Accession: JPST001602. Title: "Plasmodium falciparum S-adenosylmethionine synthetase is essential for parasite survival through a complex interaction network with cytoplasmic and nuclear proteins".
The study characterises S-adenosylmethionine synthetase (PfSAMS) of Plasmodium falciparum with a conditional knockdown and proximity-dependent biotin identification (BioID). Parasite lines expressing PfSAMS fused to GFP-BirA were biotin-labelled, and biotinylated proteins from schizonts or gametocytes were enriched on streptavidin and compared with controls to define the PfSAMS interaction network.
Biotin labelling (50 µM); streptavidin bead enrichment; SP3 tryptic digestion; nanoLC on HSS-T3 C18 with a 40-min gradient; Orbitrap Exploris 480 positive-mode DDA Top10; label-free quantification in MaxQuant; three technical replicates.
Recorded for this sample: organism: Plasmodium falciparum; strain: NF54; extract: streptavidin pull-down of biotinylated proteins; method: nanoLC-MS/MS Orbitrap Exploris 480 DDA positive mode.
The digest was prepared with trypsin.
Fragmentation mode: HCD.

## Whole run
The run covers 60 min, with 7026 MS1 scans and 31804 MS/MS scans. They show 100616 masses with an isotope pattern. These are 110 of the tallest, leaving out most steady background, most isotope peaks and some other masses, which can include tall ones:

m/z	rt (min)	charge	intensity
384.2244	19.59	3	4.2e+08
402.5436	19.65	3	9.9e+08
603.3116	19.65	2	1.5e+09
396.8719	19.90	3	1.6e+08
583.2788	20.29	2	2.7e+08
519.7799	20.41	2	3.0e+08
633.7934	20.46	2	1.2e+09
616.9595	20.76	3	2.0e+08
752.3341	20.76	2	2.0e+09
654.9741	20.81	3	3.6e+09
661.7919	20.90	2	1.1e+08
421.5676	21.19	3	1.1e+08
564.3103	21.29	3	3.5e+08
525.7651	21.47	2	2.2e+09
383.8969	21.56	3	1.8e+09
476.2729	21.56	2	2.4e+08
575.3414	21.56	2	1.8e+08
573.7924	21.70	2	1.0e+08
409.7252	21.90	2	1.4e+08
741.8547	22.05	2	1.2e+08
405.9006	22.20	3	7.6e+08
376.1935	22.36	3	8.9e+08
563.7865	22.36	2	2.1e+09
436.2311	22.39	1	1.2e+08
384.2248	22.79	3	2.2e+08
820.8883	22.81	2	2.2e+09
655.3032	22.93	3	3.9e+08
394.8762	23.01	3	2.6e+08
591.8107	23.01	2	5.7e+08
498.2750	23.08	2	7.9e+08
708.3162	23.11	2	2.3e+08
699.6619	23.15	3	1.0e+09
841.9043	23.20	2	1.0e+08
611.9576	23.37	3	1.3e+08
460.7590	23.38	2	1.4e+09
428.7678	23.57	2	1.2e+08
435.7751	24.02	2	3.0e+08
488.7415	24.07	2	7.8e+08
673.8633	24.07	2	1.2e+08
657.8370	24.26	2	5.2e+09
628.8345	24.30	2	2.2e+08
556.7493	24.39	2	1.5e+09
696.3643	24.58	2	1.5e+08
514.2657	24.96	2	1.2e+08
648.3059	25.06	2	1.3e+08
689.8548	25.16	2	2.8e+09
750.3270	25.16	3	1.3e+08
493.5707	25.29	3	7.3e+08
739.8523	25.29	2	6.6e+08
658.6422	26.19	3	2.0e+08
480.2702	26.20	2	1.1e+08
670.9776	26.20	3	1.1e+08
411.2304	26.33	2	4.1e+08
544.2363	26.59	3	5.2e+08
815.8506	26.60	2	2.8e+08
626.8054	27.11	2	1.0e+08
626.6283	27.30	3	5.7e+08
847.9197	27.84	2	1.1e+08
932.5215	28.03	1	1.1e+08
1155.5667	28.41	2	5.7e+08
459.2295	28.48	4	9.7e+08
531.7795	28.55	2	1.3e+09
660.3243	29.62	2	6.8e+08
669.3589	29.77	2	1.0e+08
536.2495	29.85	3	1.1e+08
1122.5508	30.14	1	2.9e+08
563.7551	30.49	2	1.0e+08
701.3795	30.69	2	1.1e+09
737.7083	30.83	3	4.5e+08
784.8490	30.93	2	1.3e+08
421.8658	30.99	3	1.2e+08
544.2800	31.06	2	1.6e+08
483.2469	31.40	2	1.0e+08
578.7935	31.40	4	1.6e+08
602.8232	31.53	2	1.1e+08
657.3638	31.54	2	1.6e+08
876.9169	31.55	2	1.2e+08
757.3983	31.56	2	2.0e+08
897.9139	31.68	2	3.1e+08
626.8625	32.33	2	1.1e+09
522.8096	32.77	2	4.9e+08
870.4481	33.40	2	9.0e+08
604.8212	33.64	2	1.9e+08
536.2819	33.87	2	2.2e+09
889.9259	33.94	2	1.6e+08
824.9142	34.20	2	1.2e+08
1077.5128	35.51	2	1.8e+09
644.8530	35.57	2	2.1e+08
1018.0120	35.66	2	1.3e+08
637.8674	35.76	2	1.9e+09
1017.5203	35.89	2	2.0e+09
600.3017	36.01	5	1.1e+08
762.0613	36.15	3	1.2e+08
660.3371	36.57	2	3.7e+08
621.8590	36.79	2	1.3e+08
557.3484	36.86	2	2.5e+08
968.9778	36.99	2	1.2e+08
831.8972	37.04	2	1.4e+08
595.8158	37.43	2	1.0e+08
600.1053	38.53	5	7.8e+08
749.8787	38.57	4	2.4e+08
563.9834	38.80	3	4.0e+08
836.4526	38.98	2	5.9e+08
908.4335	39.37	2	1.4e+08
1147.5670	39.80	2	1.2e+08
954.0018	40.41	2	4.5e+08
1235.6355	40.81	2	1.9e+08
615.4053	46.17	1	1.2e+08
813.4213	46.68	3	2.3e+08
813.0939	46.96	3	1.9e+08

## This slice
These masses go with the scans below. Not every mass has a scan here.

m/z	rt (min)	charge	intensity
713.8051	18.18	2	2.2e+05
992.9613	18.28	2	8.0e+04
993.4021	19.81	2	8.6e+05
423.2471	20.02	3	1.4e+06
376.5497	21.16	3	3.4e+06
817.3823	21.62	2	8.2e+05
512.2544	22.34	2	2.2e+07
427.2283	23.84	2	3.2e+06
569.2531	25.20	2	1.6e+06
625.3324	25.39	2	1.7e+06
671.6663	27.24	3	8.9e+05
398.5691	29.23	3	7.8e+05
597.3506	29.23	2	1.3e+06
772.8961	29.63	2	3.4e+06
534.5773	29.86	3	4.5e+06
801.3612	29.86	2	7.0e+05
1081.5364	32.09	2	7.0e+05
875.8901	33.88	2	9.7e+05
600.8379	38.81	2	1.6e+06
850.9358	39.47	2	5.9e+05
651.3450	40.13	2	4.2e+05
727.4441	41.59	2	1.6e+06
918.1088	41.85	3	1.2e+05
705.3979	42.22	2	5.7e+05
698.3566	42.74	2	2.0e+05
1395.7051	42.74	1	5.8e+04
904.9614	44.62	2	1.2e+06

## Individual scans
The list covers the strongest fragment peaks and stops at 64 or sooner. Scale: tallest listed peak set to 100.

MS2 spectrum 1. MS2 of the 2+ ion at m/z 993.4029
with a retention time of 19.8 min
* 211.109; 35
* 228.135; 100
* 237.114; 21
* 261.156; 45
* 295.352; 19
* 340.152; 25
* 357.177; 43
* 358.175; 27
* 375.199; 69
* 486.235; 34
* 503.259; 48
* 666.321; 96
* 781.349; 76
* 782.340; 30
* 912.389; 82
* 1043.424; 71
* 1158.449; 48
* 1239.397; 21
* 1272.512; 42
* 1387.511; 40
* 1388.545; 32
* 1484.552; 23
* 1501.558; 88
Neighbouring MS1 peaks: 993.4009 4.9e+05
Ion assignments:
* 228.135 = b2
* 666.321 = y5
* 1501.558 = y12
* 912.389 = y7
* 781.349 = y6
* 1043.424 = y8
* 375.199 = y3
* 1158.449 = y9
* 503.259 = y4
* 261.156 = y2
* 357.177 = b3
* 211.109 = b2-NH3
* 486.235 = y4-NH3
* 358.175 = y3-NH3
* 340.152 = b3-NH3
* 1484.552 = y12-NH3
Proposed peptide: LNEQNDNDMMDYQNNK
P(correct): 0.99

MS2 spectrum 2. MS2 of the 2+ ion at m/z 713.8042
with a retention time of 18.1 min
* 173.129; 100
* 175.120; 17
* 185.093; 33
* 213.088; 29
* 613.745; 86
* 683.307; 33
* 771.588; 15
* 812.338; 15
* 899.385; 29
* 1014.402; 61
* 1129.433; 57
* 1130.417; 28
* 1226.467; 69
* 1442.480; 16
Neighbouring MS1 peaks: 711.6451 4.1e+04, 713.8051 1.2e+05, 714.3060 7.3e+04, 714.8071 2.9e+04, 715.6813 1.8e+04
Ion assignments:
* 173.129 = a2
* 613.745 = y10^2
* 1226.467 = y10
* 1014.402 = y8
* 1129.433 = y9
* 185.093 = internal PD-CO
* 683.307 = y5
* 213.088 = internal PD
* 899.385 = y7
* 175.120 = y1
* 812.338 = y6
Proposed peptide: SIPDDSEESYER
P(correct): 0.99

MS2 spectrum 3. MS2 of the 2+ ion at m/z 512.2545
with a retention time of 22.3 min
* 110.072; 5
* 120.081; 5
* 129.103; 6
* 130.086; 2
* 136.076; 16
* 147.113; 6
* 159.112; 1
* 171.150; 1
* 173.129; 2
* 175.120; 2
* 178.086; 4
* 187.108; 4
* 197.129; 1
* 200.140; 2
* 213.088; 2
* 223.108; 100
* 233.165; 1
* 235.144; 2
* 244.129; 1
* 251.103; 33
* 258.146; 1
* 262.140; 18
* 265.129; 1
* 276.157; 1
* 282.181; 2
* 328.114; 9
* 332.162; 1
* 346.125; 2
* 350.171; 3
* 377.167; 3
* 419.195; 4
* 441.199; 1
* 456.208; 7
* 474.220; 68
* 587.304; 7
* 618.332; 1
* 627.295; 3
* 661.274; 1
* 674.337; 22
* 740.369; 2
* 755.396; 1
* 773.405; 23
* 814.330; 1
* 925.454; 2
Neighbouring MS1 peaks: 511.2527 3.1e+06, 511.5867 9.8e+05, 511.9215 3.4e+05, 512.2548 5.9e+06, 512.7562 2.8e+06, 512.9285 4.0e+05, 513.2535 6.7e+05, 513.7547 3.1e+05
Ion assignments:
* 223.108 = a2
* 474.220 = y4
* 251.103 = b2
* 773.405 = y7
* 674.337 = y6
* 262.140 = y2
* 136.076 = Y immonium
* 328.114 = internal PDD
* 456.208 = y4-H2O
* 587.304 = y5
* 129.103 = y1-H2O
* 147.113 = y1
* 419.195 = b4-H2O
* 187.108 = internal VS
* 377.167 = y3
* 350.171 = b3
* 130.086 = y1-NH3
* 213.088 = internal PD
* 159.112 = internal VS-CO
* 755.396 = y7-H2O
* 244.129 = y2-H2O
* 441.199 = internal IPDD
* 332.162 = b3-H2O
Proposed peptide: SYVSIPDDK
P(correct): 0.99

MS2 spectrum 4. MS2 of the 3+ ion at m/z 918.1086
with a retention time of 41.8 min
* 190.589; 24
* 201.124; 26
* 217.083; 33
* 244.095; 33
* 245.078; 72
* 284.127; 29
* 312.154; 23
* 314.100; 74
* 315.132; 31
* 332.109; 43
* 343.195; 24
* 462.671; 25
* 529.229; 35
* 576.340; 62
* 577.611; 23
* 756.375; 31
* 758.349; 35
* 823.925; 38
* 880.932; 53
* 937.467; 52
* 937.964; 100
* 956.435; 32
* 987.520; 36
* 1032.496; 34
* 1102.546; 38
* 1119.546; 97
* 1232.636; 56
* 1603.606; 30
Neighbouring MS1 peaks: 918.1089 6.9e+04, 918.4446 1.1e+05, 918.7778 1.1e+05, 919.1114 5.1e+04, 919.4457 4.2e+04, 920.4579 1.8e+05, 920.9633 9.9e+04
Ion assignments:
* 937.964 = y16^2+i
* 1119.546 = y9
* 314.100 = b3-H2O
* 245.078 = b2
* 1232.636 = y10
* 880.932 = y15^2
* 937.467 = y16^2
* 332.109 = b3
* 217.083 = a2
* 244.095 = internal QD
* 756.375 = y6
* 201.124 = internal TV
Proposed peptide: DESFAETVLN[Deamidated]GQDIISYLEHQNTK
P(correct): 0.85

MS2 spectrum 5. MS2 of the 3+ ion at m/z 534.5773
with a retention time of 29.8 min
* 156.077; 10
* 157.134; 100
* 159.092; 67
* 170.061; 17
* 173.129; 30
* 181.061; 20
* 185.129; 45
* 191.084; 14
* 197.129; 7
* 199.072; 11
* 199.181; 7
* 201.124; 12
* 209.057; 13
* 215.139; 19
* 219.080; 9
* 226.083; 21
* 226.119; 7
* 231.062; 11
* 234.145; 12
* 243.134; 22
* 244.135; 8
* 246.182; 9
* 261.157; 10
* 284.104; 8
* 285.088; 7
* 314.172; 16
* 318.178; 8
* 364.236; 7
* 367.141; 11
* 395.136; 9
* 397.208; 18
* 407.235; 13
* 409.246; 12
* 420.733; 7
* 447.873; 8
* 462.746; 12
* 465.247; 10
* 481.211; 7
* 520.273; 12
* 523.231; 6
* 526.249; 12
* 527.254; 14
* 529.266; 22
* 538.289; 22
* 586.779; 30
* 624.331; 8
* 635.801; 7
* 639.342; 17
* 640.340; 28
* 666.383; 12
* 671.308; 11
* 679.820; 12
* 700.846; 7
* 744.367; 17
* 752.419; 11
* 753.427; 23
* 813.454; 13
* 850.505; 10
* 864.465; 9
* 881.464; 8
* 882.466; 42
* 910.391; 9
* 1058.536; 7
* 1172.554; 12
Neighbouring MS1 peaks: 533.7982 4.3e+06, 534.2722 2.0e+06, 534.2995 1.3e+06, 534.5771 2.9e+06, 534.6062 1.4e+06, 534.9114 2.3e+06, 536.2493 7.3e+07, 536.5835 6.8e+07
Ion assignments:
* 159.092 = W immonium
* 586.779 = y9^2
* 529.266 = y8^2
* 538.289 = y4
* 226.083 = b2-H2O
* 407.235 = y6^2
* 813.454 = y6
* 666.383 = y5
* 679.820 = y10^2
* 462.746 = y7-H2O^2
* 1172.554 = y9
* 409.246 = y3
* 671.308 = y10-NH3^2
* 246.182 = y2
Proposed peptide: ENWDDEFKEYVK
P(correct): 0.99
Likely interfering peptide: ALEILEYSK, 2+, precursor 533.30. Ions: b2 185.129, y2 234.145, b3 314.172, y3 397.208, y5 639.342, y6 752.419, y7 881.464

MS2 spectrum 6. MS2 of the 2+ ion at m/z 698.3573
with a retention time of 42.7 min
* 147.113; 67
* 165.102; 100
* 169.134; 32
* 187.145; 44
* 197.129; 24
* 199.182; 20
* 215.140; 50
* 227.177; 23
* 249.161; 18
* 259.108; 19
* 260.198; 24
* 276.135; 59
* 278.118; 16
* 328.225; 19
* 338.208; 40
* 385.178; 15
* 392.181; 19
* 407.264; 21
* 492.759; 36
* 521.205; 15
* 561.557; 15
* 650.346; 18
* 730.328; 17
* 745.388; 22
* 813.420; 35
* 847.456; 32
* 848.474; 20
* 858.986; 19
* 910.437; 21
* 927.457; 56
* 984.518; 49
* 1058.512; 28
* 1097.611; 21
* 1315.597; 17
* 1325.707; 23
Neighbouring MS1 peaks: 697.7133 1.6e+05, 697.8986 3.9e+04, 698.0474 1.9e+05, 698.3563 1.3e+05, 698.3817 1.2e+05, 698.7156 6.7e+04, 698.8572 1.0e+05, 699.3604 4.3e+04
Ion assignments:
* 147.113 = y1
* 927.457 = y7
* 338.208 = b3
* 813.420 = y6
* 1058.512 = y8
* 260.198 = y2
* 197.129 = a2
* 910.437 = y7-NH3
* 407.264 = y3
* 650.346 = y5
Proposed peptide: [Gln->pyro-Glu]-QILMNYNEFLK
P(correct): 0.99

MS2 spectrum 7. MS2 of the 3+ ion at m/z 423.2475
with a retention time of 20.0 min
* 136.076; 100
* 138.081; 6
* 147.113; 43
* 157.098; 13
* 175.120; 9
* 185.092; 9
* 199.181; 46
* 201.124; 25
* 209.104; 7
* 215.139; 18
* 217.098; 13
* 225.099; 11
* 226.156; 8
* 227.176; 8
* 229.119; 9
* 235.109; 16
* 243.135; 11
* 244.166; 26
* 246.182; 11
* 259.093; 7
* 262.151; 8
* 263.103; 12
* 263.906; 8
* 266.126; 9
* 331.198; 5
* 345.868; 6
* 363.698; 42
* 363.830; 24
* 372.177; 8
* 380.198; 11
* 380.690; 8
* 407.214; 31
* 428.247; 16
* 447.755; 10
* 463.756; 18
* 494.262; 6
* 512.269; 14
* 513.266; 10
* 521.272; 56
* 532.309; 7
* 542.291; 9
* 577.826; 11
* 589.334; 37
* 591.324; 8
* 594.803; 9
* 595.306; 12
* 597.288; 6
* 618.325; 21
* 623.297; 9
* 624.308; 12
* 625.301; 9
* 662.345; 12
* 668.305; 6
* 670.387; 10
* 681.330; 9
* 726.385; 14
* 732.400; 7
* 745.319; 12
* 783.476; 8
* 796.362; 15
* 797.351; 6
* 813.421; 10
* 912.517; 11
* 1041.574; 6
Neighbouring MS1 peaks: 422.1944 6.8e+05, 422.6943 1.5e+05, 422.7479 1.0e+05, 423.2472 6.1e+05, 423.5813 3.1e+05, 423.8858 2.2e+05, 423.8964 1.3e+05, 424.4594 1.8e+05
Ion assignments:
* 199.181 = a2
* 147.113 = y1
* 244.166 = y2
* 428.247 = y4
* 157.098 = y3-H2O^2
* 577.826 = y10^2
* 912.517 = y8
* 670.387 = y6
* 447.755 = y8-H2O^2
* 542.291 = y5
* 226.156 = y2-H2O
* 783.476 = y7
* 372.177 = internal IEE
* 227.176 = b2
* 1041.574 = y9
* 331.198 = y3
Proposed peptide: IIEELKNPSPK
P(correct): 0.99

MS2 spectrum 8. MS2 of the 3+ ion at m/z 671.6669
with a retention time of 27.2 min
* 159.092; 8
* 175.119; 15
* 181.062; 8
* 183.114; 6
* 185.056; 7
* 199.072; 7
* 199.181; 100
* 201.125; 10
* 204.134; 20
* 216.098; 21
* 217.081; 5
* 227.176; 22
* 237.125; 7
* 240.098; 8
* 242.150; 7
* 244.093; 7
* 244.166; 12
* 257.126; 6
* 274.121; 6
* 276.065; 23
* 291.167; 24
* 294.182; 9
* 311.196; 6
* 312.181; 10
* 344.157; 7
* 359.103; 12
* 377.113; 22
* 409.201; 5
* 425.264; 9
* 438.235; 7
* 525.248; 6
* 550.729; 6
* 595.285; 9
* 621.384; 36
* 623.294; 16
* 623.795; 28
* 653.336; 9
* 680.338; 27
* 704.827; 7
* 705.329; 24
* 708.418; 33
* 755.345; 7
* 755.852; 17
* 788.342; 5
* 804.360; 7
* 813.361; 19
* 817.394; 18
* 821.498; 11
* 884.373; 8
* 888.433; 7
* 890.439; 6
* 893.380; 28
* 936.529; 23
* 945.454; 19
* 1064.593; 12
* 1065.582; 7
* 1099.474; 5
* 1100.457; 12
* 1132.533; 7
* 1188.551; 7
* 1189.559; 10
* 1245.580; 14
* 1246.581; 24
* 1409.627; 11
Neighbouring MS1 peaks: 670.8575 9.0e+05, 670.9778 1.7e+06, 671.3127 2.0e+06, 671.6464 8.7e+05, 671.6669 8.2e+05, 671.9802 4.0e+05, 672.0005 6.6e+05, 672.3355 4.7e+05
Ion assignments:
* 621.384 = y5
* 708.418 = y6
* 936.529 = y8
* 216.098 = b2
* 175.119 = y1
* 1064.593 = y9
* 821.498 = y7
* 312.181 = y2
* 425.264 = y3
* 244.093 = internal ADG
* 199.072 = b2-NH3
* 344.157 = b3
* 525.248 = b5-H2O
* 890.439 = y16-H2O^2
* 311.196 = y5^2
Proposed peptide: SQQQADGSFQDLSPVIHR
P(correct): 0.99

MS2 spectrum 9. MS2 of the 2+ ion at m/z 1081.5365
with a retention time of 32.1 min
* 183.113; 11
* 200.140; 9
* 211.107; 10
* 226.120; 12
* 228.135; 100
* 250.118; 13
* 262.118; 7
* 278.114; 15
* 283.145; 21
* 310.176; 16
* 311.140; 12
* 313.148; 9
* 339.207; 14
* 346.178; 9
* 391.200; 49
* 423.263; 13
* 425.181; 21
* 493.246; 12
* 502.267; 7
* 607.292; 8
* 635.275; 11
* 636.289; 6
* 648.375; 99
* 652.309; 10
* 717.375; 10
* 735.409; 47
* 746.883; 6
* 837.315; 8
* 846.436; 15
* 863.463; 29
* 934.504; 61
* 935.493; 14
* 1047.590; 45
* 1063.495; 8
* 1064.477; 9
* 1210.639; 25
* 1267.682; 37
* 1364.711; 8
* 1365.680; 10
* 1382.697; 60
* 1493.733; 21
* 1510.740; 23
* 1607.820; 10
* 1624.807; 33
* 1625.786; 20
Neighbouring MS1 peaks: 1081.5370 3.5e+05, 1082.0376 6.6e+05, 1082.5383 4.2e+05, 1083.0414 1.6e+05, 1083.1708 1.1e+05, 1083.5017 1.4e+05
Ion assignments:
* 228.135 = b2
* 648.375 = y5
* 934.504 = y8
* 1382.697 = y12
* 391.200 = b3
* 735.409 = y6
* 1047.590 = y9
* 1267.682 = y11
* 1624.807 = y14
* 863.463 = y7
* 1210.639 = y10
* 1510.740 = y13
* 1493.733 = y13-NH3
* 283.145 = internal YF-CO
* 425.181 = internal NYF
* 310.176 = y2
* 278.114 = internal NY
* 846.436 = y7-NH3
* 339.207 = internal PQL
* 423.263 = y3
* 250.118 = internal NY-CO
* 226.120 = internal PQ
* 311.140 = internal YF
* 635.275 = b5-NH3
* 1365.680 = y12-NH3
* 211.107 = b2-NH3
* 652.309 = b5
* 200.140 = a2
* 1364.711 = y12-H2O
* 502.267 = internal PQLY
* 262.118 = internal FN
* 746.883 = y13-H2O^2
Proposed peptide: INYFNQN[Deamidated]GYLAQSPQLYK
P(correct): 0.99

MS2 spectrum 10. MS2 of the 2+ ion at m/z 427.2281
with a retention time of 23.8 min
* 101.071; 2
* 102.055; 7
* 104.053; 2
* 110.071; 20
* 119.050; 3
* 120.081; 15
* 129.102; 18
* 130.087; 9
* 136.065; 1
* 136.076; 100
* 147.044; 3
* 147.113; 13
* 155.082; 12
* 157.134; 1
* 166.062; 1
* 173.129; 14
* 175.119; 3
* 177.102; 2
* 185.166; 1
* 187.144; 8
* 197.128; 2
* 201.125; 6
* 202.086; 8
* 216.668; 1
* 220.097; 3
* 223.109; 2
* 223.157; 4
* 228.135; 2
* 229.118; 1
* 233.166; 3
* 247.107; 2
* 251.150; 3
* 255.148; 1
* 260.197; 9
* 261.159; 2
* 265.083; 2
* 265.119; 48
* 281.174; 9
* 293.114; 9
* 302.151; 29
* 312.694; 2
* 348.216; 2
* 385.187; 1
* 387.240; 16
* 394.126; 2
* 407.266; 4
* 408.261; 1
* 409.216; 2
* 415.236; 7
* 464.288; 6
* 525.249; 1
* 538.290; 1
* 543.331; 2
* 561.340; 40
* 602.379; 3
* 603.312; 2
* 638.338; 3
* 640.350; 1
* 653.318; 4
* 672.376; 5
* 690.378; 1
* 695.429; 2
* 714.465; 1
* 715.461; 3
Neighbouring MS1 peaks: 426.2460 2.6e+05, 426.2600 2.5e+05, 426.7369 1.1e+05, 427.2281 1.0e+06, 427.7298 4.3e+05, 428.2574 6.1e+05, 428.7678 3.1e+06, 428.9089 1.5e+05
Ion assignments:
* 136.076 = Y immonium
* 265.119 = a2
* 561.340 = y5
* 302.151 = internal PGF
* 129.102 = y1-H2O
* 120.081 = F immonium
* 147.113 = y1
* 155.082 = internal PG
* 281.174 = y5^2
* 293.114 = b2
* 130.087 = y1-NH3
* 260.197 = y2
* 415.236 = internal PGFI
* 102.055 = E immonium
* 464.288 = y4
* 672.376 = y6-H2O
* 407.266 = y3
* 233.166 = internal FI-CO
* 261.159 = internal FI
* 690.378 = y6
Proposed peptide: YEPGFIK
P(correct): 0.99

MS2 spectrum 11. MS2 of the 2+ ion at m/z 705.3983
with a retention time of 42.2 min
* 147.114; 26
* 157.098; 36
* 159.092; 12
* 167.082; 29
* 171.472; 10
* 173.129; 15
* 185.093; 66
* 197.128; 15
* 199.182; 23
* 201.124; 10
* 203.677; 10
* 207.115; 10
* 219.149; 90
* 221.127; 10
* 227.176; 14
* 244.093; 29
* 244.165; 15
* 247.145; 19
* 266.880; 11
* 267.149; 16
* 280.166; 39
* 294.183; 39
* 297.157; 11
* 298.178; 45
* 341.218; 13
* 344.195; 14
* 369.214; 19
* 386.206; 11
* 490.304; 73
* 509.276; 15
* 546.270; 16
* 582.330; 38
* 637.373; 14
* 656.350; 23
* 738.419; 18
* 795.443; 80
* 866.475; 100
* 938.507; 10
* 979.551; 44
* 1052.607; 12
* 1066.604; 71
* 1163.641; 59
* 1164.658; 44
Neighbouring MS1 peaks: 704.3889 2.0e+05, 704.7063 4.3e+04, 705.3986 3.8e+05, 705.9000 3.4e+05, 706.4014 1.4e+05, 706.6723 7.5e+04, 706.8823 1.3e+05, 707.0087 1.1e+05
Ion assignments:
* 866.475 = y8
* 219.149 = a2
* 795.443 = y7
* 490.304 = y4
* 1066.604 = y10
* 185.093 = internal PS
* 1163.641 = y11
* 298.178 = internal PSL
* 979.551 = y9
* 280.166 = internal PSL-H2O
* 294.183 = y2
* 582.330 = y11^2
* 157.098 = internal PS-CO
* 167.082 = internal PS-H2O
* 147.114 = y1
* 369.214 = internal PSLA
* 247.145 = b2
* 738.419 = y6
* 197.128 = internal PV
* 173.129 = internal SL-CO
* 344.195 = b3
* 637.373 = y5
* 201.124 = internal SL
Proposed peptide: VFPSLAGTFPVFK
P(correct): 0.99

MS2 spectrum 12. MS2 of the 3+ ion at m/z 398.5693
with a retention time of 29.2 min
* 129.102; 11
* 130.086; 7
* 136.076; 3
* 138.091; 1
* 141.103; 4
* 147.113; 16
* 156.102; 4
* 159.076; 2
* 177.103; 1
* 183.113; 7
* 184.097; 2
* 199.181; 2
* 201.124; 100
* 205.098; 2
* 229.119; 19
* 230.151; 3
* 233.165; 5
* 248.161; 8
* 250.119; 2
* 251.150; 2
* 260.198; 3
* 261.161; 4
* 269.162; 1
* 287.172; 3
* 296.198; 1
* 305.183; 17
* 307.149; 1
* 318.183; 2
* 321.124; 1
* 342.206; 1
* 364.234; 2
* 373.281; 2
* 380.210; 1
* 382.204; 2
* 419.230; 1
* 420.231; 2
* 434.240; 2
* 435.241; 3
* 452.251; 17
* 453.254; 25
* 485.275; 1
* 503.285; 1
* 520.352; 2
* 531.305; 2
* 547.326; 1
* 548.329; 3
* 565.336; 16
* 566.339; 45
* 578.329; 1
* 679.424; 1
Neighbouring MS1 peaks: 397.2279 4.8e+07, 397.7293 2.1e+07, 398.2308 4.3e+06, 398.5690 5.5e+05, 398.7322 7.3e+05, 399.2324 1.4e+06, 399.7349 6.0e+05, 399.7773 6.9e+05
Ion assignments:
* 147.113 = y1
* 129.102 = y1-H2O
* 130.086 = y1-NH3
* 260.198 = y2
* 251.150 = b2
* 364.234 = b3
* 578.329 = b5
* 503.285 = y4
* 485.275 = y4-H2O
Proposed peptide: IHLVDIENIK
P(correct): 0.90

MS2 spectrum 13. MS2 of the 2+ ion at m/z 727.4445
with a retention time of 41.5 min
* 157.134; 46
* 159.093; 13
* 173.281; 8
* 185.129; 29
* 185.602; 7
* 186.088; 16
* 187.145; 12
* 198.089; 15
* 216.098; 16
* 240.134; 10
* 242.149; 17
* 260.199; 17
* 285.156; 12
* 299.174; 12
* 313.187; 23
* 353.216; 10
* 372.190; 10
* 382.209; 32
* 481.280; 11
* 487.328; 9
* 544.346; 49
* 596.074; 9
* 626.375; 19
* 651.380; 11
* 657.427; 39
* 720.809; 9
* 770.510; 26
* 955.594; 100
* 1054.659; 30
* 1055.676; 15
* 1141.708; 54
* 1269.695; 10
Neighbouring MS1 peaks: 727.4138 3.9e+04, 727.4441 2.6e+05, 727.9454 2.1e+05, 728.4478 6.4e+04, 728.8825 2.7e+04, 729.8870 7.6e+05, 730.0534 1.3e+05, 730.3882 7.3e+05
Ion assignments:
* 955.594 = y9
* 1141.708 = y11
* 544.346 = y5
* 157.134 = a2
* 657.427 = y6
* 382.209 = b4-H2O
* 1054.659 = y10
* 185.129 = b2
* 770.510 = y7
* 313.187 = b3
* 626.375 = y12-H2O^2
* 242.149 = internal LQ
* 260.199 = y2
* 216.098 = internal QS
* 186.088 = internal GQ
* 198.089 = internal QS-H2O
* 299.174 = internal GQI
* 285.156 = internal VGQ
* 481.280 = b5-H2O
* 372.190 = internal QSVG
* 487.328 = y4
Proposed peptide: ALQSVGQIIGQVLK
P(correct): 0.99

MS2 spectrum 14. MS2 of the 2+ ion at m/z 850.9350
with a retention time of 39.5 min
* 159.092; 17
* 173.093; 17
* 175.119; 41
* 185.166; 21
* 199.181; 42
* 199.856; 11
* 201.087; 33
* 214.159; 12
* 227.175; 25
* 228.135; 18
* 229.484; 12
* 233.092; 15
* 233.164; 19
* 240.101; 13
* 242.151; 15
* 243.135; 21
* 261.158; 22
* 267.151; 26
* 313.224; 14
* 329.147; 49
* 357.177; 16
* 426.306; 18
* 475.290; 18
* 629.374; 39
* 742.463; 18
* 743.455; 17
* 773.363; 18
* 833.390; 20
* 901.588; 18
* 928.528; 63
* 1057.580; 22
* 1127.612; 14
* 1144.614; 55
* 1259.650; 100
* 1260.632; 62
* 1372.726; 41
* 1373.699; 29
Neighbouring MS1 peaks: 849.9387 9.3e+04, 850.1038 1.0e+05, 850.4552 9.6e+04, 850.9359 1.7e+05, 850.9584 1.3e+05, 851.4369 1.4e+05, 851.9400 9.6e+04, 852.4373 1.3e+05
Ion assignments:
* 1259.650 = y10
* 1144.614 = y9
* 329.147 = b3
* 199.181 = internal IL-CO
* 175.119 = y1
* 1372.726 = y11
* 629.374 = y5
* 201.087 = b2
* 227.175 = internal IL
* 1057.580 = y8
* 742.463 = y6
* 228.135 = internal IN
* 159.092 = W immonium
* 173.093 = a2
* 357.177 = internal QLD
* 242.151 = internal QL
Proposed peptide: AEQLDSEWINNILR
P(correct): 0.99

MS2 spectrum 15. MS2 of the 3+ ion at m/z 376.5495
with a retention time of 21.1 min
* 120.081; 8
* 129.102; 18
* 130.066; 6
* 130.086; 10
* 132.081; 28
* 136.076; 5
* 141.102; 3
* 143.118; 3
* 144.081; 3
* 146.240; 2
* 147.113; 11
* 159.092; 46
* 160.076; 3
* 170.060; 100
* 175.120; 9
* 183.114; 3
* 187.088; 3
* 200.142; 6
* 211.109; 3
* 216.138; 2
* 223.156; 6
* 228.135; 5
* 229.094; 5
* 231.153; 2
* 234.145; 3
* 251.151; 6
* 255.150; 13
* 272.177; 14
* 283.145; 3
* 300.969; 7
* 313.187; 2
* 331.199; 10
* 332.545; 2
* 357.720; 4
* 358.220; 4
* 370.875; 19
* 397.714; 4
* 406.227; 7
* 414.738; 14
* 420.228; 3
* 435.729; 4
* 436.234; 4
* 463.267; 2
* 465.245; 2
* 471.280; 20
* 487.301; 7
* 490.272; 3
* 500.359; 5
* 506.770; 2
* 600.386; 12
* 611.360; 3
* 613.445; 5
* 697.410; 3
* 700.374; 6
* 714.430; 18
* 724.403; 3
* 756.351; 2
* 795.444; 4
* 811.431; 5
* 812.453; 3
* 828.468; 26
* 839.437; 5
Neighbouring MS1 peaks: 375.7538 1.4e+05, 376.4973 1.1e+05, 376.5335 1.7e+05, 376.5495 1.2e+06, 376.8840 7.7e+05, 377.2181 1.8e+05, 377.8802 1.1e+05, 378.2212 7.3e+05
Ion assignments:
* 159.092 = W immonium
* 828.468 = y7
* 471.280 = y8^2
* 370.875 = p-NH3^3
* 714.430 = y6
* 129.102 = y1-H2O
* 414.738 = y7^2
* 272.177 = a2
* 600.386 = y5
* 147.113 = y1
* 130.086 = y1-NH3
* 331.199 = y3
* 487.301 = y4
* 406.227 = y7-NH3^2
* 229.094 = internal NN
* 228.135 = internal IN
* 357.720 = y6^2
* 697.410 = y6-NH3
* 234.145 = y2
* 313.187 = y3-H2O
* 216.138 = y2-H2O
Proposed peptide: WINNLRPSK
P(correct): 0.99

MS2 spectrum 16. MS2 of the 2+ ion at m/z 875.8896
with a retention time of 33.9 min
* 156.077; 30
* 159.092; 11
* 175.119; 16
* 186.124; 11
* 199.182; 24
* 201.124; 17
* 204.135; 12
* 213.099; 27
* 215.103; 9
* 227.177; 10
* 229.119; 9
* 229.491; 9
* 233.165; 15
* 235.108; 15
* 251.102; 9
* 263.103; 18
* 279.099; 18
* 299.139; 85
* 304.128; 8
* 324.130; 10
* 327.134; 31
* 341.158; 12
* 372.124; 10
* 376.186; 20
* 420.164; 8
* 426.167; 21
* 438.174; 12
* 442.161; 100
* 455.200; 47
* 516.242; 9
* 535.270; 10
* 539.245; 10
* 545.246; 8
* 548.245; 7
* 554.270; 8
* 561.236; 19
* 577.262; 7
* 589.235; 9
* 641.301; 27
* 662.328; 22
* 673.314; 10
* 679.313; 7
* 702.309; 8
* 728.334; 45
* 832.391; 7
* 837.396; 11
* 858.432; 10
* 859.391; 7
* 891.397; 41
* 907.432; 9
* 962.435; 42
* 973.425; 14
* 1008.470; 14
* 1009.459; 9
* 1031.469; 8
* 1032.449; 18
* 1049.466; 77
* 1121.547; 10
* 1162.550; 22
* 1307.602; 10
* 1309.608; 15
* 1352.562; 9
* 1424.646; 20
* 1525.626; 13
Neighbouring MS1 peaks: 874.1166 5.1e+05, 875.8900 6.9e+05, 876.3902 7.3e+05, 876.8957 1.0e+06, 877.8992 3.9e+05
Ion assignments:
* 442.161 = b3
* 299.139 = a2
* 1049.466 = y10
* 455.200 = y4
* 728.334 = y7
* 962.435 = y9
* 891.397 = y8
* 327.134 = b2
* 156.077 = y1
* 213.099 = y2
* 641.301 = y6
* 1162.550 = y11
* 426.167 = internal YDF
* 1424.646 = y13
* 376.186 = internal DFL
* 561.236 = a4
* 279.099 = internal YD
* 263.103 = internal DF
* 1032.449 = y10-NH3
* 201.124 = internal LS
* 1309.608 = y12
* 235.108 = internal AY
* 438.174 = y4-NH3
* 341.158 = y3
* 324.130 = y3-NH3
* 251.102 = internal YS
* 589.235 = b4
* 702.309 = b5
* 554.270 = y5
Proposed peptide: YYDFLSAYSSVNQGH
P(correct): 0.99

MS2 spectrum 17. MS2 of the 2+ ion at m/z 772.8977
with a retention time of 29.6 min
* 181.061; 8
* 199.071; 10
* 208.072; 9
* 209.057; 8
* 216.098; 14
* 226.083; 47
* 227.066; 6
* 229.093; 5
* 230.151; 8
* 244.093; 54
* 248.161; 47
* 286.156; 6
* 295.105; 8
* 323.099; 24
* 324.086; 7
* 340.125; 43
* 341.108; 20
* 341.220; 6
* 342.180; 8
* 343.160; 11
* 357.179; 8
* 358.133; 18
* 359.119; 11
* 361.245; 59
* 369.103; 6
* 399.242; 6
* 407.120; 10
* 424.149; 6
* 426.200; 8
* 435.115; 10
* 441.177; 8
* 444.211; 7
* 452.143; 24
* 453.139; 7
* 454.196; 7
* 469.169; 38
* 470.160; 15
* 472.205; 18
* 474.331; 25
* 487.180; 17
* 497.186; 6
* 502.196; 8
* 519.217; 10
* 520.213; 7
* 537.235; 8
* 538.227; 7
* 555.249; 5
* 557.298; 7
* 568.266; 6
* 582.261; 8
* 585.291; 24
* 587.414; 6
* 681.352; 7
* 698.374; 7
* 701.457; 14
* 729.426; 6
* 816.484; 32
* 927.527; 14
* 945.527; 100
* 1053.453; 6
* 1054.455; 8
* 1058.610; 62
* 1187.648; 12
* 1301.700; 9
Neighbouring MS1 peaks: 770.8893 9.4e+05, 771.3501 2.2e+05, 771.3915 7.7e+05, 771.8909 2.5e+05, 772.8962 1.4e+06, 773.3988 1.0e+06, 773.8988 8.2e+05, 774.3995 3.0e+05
Ion assignments:
* 945.527 = y8
* 1058.610 = y9
* 361.245 = y3
* 244.093 = b2
* 248.161 = y2
* 226.083 = b2-H2O
* 340.125 = b3-H2O
* 469.169 = b4-H2O
* 816.484 = y7
* 474.331 = y4
* 341.108 = b3-NH3
* 472.205 = internal IEDN
* 358.133 = b3
* 487.180 = b4
* 701.457 = y6
* 216.098 = a2
* 1187.648 = y10
* 343.160 = internal DNL
* 359.119 = internal EDN
* 1301.700 = y11
* 230.151 = y2-H2O
* 357.179 = internal NEI
* 341.220 = internal NLI
* 587.414 = y5
* 227.066 = b2-NH3
* 1053.453 = b9-H2O
* 229.093 = internal NN
Proposed peptide: ENNEIEDNLILTK
P(correct): 0.99

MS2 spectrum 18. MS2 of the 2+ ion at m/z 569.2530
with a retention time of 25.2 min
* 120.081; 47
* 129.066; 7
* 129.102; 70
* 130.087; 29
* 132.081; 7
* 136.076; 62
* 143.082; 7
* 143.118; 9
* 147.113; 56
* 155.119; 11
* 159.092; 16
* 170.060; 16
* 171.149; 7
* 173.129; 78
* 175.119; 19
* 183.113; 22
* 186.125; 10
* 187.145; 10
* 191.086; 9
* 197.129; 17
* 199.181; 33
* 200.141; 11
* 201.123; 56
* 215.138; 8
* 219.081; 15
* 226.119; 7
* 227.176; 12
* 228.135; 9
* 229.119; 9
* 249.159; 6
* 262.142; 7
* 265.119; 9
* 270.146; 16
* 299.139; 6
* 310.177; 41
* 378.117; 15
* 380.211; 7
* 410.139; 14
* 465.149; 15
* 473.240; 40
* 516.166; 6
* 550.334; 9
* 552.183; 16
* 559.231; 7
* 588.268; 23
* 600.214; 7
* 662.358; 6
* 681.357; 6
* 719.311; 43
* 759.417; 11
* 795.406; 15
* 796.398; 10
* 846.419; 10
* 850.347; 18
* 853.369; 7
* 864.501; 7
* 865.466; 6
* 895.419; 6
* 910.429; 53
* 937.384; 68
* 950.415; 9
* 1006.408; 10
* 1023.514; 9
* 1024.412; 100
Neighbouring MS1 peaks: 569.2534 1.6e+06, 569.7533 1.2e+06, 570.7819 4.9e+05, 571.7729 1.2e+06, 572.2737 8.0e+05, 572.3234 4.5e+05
Ion assignments:
* 1024.412 = y8
* 173.129 = a2
* 129.102 = y1-H2O
* 937.384 = y7
* 136.076 = Y immonium
* 201.123 = b2
* 147.113 = y1
* 719.311 = y5
* 310.177 = y2
* 473.240 = y3
* 130.087 = y1-NH3
* 588.268 = y4
* 183.113 = b2-H2O
* 850.347 = y6
* 270.146 = b3-H2O
* 378.117 = internal MMD
* 465.149 = internal SMMD
* 219.081 = internal SM
* 410.139 = internal MDY
* 1006.408 = y8-H2O
* 191.086 = internal SM-CO
Proposed peptide: ISSMMDYYK
P(correct): 0.99

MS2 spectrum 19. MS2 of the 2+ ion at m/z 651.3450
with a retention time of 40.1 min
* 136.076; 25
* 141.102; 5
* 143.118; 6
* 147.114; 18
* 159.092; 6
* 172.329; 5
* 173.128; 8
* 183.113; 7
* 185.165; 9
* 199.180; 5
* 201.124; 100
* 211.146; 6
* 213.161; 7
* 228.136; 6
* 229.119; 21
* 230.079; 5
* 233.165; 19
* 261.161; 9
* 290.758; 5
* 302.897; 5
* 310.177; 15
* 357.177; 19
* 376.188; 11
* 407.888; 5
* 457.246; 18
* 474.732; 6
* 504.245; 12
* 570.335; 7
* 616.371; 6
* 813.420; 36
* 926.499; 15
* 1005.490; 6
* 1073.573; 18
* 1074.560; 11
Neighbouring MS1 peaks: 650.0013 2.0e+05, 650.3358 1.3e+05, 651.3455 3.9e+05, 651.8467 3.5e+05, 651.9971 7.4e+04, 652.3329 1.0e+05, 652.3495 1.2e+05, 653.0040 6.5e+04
Ion assignments:
* 201.124 = a2
* 813.420 = y6
* 136.076 = Y immonium
* 229.119 = b2
* 233.165 = internal IF-CO
* 357.177 = internal INE
* 1073.573 = y8
* 457.246 = y3
* 147.114 = y1
* 310.177 = y2
* 926.499 = y7
* 504.245 = internal FINE
* 376.188 = b3
* 261.161 = internal IF
* 570.335 = y4
* 228.136 = internal IN
Proposed peptide: DIFINEIFYK
P(correct): 0.99

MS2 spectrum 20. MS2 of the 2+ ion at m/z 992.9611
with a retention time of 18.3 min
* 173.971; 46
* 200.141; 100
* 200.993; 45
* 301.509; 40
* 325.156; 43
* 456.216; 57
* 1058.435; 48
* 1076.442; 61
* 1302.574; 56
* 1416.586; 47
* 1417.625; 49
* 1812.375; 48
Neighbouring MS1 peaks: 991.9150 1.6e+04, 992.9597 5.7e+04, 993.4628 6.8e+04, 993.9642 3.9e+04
Ion assignments:
* 200.141 = a2
* 456.216 = b4
* 1302.574 = y11
* 1416.586 = y12
* 325.156 = b3-NH3
Proposed peptide: NINNINNINNNNDNNEK
P(correct): 0.60

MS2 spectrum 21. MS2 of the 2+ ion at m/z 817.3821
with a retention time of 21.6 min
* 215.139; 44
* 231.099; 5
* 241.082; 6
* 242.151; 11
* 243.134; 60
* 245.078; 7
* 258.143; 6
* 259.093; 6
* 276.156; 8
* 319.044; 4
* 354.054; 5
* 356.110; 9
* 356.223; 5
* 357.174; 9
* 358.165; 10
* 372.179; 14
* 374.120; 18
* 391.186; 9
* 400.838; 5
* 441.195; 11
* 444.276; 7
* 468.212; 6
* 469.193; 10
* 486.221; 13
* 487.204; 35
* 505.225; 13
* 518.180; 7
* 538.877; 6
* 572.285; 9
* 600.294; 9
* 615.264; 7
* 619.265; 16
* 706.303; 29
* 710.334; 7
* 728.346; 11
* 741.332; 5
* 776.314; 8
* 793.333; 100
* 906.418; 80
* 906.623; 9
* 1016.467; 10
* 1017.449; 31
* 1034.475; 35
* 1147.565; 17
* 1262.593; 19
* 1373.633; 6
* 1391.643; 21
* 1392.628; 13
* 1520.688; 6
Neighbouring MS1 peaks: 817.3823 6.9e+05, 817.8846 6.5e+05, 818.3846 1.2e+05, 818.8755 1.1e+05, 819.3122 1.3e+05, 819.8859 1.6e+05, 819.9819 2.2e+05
Ion assignments:
* 793.333 = y7
* 906.418 = y8
* 243.134 = b2
* 215.139 = a2
* 487.204 = b4
* 1034.475 = y9
* 1017.449 = y9-NH3
* 706.303 = y6
* 1391.643 = y12
* 1262.593 = y11
* 374.120 = internal EED
* 1147.565 = y10
* 619.265 = y5
* 372.179 = b3
* 505.225 = y4
* 486.221 = internal EDLQ
* 728.346 = b6
* 242.151 = internal LQ
* 469.193 = b4-H2O
* 1016.467 = y9-H2O
* 391.186 = y3
* 356.110 = internal EED-H2O
* 357.174 = internal DLQ
* 600.294 = b5
* 276.156 = y2
* 776.314 = y7-NH3
* 245.078 = internal ED
* 710.334 = b6-H2O
* 258.143 = y2-H2O
* 1373.633 = y12-H2O
* 241.082 = internal EE-H2O
* 1520.688 = y13
* 259.093 = internal EE
* 231.099 = internal EE-CO
Proposed peptide: IEEDLQISSNNDEK
P(correct): 0.99

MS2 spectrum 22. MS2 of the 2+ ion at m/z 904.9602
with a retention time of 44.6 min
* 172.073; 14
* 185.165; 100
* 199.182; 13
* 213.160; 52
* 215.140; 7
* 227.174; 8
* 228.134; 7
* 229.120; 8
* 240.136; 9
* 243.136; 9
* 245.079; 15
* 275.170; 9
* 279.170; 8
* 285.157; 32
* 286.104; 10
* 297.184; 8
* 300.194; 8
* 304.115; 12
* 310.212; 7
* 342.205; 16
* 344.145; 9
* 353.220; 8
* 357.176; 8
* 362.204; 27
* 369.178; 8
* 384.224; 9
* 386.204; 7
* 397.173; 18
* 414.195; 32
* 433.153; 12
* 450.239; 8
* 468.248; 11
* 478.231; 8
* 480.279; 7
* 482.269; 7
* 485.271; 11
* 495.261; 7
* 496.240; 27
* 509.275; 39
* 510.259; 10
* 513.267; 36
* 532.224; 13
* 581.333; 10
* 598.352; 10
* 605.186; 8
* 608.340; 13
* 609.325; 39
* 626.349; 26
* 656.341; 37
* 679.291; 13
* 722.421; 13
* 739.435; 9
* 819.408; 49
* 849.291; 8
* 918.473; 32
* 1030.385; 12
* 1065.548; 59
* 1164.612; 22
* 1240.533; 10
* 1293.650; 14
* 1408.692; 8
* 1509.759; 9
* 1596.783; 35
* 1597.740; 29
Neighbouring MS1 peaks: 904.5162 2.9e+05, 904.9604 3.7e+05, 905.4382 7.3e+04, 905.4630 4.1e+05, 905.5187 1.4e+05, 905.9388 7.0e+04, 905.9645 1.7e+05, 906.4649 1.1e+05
Ion assignments:
* 185.165 = a2
* 1065.548 = y8
* 213.160 = b2
* 819.408 = y6
* 509.275 = y4
* 656.341 = y5
* 1596.783 = y13
* 918.473 = y7
* 362.204 = y3
* 1164.612 = y9
* 245.079 = internal DE
* 1293.650 = y10
* 304.115 = internal STD
* 286.104 = internal STD-H2O
* 344.145 = internal DEV
* 275.170 = y2
* 300.194 = b3
* 229.120 = internal EV
* 1408.692 = y11
Proposed peptide: IVSTDEVFVYFFSQK
P(correct): 0.99

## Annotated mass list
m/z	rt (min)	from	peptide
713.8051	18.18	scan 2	SIPDDSEESYER
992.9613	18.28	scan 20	NINNINNINNNNDNNEK (uncertain)
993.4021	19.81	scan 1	LNEQNDNDMMDYQNNK
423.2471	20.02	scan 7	IIEELKNPSPK
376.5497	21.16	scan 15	WINNLRPSK
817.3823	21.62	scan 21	IEEDLQISSNNDEK
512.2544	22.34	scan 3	SYVSIPDDK
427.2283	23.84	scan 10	YEPGFIK
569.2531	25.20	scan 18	ISSMMDYYK
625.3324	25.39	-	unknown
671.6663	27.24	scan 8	SQQQADGSFQDLSPVIHR
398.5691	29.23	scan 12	IHLVDIENIK
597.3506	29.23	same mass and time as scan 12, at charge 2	IHLVDIENIK
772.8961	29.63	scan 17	ENNEIEDNLILTK
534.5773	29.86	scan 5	ENWDDEFKEYVK
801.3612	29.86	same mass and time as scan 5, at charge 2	ENWDDEFKEYVK
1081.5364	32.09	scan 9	INYFNQN[Deamidated]GYLAQSPQLYK
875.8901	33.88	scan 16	YYDFLSAYSSVNQGH
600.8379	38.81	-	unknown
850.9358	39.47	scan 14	AEQLDSEWINNILR
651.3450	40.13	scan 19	DIFINEIFYK
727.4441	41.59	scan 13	ALQSVGQIIGQVLK
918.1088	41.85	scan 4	DESFAETVLN[Deamidated]GQDIISYLEHQNTK
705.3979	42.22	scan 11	VFPSLAGTFPVFK
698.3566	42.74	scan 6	[Gln->pyro-Glu]-QILMNYNEFLK
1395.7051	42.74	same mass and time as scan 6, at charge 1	[Gln->pyro-Glu]-QILMNYNEFLK
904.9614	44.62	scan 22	IVSTDEVFVYFFSQK